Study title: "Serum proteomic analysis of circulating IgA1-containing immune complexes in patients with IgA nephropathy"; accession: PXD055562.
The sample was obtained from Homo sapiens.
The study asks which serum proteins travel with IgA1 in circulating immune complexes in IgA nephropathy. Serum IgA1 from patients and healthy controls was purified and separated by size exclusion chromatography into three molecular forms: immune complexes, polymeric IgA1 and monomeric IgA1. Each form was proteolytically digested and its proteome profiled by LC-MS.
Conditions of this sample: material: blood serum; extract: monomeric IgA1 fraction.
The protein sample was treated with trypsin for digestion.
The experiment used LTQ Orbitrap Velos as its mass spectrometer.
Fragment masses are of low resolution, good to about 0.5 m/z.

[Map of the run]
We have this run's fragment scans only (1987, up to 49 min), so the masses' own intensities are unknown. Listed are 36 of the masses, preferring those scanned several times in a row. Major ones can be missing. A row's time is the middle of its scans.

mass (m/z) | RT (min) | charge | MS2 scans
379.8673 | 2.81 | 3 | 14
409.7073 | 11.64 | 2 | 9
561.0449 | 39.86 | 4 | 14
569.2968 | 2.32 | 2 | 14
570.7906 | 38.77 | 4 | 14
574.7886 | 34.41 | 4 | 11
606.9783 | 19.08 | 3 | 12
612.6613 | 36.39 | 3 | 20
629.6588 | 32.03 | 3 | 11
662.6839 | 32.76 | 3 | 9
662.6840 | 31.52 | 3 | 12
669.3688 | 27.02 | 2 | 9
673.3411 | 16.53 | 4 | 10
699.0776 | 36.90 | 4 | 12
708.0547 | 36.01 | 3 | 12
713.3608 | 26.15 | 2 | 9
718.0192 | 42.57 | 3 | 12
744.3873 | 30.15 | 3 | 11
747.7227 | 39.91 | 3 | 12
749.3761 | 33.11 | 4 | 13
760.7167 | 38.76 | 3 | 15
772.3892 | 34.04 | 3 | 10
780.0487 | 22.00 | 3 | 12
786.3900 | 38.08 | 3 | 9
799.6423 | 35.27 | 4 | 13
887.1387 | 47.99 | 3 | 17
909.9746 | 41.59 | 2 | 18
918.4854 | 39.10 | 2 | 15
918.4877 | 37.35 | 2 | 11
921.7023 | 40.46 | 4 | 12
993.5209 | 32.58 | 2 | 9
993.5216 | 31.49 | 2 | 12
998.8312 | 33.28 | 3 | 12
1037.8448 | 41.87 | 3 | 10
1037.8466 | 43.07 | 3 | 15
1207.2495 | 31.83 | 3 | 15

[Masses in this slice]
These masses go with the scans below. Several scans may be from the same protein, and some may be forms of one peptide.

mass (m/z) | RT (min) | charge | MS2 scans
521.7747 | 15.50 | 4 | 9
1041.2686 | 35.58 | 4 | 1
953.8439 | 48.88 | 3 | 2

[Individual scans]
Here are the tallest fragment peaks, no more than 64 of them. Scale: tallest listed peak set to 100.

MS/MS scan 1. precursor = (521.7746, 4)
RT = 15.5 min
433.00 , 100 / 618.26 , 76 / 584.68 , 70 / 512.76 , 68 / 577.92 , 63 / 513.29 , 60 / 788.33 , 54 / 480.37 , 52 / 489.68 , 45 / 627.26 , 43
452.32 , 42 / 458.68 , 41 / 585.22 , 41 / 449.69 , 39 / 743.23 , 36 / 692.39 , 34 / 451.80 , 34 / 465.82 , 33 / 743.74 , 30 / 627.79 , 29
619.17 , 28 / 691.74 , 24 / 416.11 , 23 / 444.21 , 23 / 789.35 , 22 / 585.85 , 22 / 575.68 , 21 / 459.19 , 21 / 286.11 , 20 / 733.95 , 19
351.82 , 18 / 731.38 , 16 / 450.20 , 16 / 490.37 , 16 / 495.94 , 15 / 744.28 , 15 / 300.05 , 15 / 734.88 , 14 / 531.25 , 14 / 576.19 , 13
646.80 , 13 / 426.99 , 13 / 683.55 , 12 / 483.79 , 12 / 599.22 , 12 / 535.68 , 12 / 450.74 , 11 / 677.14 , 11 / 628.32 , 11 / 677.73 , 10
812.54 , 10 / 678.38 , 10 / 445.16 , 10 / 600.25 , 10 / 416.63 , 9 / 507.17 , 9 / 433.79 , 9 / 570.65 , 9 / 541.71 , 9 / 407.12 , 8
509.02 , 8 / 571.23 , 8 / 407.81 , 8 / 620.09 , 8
Top hit: HKVYACEVTHQGLSSPVTK
Probability correct: 99%
Next best: none close
Source protein: Immunoglobulin kappa constant (IGKC, P01834) (or a close relative)
Annotation:
300.05,b5²⁺
351.82,b6²⁺ or y10³⁺
416.11,b7²⁺
433.00,b11³⁺
444.21,y4
458.68,y9²⁺
465.82,b8²⁺
489.68,b13³⁺
531.25,y5
571.23,a5
577.92,y11²⁺
584.68,b10²⁺
599.22,b5
618.26,y6
619.17,y6+i
627.26,y12²⁺
691.74,y13²⁺
731.38,y7
733.95,b13²⁺
743.23,y14²⁺
788.33,y8
789.35,y8+i

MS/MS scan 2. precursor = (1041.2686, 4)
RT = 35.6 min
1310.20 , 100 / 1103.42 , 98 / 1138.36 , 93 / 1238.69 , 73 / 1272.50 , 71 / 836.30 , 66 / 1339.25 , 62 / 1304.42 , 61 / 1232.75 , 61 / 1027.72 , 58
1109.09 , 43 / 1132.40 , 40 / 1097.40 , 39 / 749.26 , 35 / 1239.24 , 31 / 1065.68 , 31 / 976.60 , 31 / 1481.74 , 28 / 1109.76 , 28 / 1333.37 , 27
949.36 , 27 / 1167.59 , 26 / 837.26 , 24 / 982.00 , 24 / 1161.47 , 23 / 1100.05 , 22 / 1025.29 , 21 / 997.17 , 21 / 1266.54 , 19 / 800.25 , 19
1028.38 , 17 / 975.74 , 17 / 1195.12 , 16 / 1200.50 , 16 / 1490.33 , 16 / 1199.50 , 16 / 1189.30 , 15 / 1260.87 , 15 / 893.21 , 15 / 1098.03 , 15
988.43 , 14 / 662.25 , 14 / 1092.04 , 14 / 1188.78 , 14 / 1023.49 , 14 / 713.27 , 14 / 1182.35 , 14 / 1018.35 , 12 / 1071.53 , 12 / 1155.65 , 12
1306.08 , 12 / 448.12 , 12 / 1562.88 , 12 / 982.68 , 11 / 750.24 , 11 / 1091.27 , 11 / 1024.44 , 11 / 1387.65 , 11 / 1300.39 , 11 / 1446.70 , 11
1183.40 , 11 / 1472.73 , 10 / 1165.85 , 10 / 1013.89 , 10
Top hit: VQWKVDNALQSGNSQESVTEQDSKDSTYSLSSTLTLSK as its M+1 isotope
Probability correct: 85%
Next best: none close
Source protein: Immunoglobulin kappa constant (IGKC, P01834) (or a close relative)
Annotation:
448.12,y4
662.25,y6
749.26,y7
750.24,y7+i
836.30,y8
837.26,y8+i
949.36,y9
1018.35,y10-H2O
1071.53,b29³⁺
1092.04,b20-H2O²⁺ or y31-H2O³⁺
1098.03,y31³⁺
1109.09,b30³⁺
1138.36,b31³⁺
1189.30,y22²⁺
1199.50,y11
1238.69,b34³⁺
1272.50,b35³⁺
1300.39,y12
1310.20,b36³⁺
1339.25,b37³⁺
1387.65,y13 or b25²⁺
1446.70,y27²⁺
1472.73,b27-H2O²⁺
1481.74,b27²⁺
1490.33,y28²⁺

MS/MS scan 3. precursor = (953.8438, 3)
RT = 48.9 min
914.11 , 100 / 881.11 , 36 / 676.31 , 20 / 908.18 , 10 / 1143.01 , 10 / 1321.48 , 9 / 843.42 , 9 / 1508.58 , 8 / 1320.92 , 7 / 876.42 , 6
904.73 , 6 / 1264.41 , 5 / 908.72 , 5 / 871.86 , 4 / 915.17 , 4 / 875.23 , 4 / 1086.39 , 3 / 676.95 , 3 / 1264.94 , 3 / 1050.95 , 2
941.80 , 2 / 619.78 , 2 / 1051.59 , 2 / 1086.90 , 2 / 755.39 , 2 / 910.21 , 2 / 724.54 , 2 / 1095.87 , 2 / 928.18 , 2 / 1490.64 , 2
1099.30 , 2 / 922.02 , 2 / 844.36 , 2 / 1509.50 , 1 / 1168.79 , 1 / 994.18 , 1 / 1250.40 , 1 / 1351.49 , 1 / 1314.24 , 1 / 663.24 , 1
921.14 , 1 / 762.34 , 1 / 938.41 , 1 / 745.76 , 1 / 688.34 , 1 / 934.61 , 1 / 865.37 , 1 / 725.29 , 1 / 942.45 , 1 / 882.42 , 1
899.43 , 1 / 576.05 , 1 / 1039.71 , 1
Top hit: SGNTFRPEVHLLPPPSEELALNELVT
Probability correct: 99%
Next best: none close
Source protein: Immunoglobulin heavy constant alpha 1 (IGHA1, P01876) (or a close relative)
Annotation:
619.78,b11²⁺
676.31,b12²⁺
843.42,b23³⁺
881.11,b24³⁺
908.18,b25-H2O³⁺
914.11,b25³⁺
1086.90,b20²⁺
1143.01,b21²⁺
1264.94,b23²⁺
1321.48,b24²⁺

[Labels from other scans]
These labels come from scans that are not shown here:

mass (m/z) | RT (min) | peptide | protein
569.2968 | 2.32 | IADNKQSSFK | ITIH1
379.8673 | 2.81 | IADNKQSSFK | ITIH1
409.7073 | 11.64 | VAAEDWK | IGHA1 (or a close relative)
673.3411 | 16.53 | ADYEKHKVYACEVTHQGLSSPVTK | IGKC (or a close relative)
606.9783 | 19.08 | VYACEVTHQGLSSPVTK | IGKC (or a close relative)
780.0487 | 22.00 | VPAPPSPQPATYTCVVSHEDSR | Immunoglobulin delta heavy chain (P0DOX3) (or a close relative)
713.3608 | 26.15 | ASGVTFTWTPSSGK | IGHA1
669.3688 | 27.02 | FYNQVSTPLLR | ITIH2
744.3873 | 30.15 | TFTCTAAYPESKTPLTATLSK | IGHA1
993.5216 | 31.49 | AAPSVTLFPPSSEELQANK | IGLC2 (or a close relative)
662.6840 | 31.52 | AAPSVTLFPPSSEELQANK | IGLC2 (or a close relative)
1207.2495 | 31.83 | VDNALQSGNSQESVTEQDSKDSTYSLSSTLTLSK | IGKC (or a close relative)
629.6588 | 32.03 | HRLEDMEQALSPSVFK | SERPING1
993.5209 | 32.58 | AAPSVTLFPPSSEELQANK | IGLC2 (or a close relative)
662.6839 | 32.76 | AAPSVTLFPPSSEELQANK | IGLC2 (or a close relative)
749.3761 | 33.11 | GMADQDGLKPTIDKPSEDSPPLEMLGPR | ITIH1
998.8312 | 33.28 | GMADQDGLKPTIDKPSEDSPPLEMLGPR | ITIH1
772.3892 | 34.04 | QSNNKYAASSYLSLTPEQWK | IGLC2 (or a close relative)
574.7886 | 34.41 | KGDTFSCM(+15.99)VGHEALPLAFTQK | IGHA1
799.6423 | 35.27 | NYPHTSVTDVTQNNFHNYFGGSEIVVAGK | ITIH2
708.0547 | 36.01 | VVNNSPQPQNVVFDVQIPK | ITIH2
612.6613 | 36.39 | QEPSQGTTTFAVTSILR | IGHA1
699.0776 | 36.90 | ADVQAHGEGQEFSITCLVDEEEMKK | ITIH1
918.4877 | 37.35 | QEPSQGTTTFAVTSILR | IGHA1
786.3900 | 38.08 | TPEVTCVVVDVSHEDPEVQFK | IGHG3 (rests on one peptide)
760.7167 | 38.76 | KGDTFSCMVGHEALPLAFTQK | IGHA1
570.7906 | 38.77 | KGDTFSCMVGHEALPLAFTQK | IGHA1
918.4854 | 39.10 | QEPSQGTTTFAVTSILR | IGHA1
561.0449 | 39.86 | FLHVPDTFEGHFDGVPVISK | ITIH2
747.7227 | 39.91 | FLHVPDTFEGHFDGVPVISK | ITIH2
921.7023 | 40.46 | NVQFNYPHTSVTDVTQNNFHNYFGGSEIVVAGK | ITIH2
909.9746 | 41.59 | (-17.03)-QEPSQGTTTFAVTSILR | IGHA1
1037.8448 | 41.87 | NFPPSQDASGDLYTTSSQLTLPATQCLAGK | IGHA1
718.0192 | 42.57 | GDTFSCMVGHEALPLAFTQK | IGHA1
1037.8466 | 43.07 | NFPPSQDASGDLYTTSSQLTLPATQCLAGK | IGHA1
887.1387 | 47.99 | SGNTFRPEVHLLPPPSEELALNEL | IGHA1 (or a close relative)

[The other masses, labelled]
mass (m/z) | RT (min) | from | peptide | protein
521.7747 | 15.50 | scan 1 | HKVYACEVTHQGLSSPVTK | IGKC (or a close relative)
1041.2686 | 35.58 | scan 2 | VQWKVDNALQSGNSQESVTEQDSKDSTYSLSSTLTLSK as its M+1 isotope | IGKC (or a close relative)
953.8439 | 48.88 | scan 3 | SGNTFRPEVHLLPPPSEELALNELVT | IGHA1 (or a close relative)

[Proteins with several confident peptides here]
- Scans 1 and 2: 2 peptides of Immunoglobulin kappa constant (IGKC, P01834). These scans cover residues 39-76 and 82-100 of its 107 residues. Each could also come from a close relative.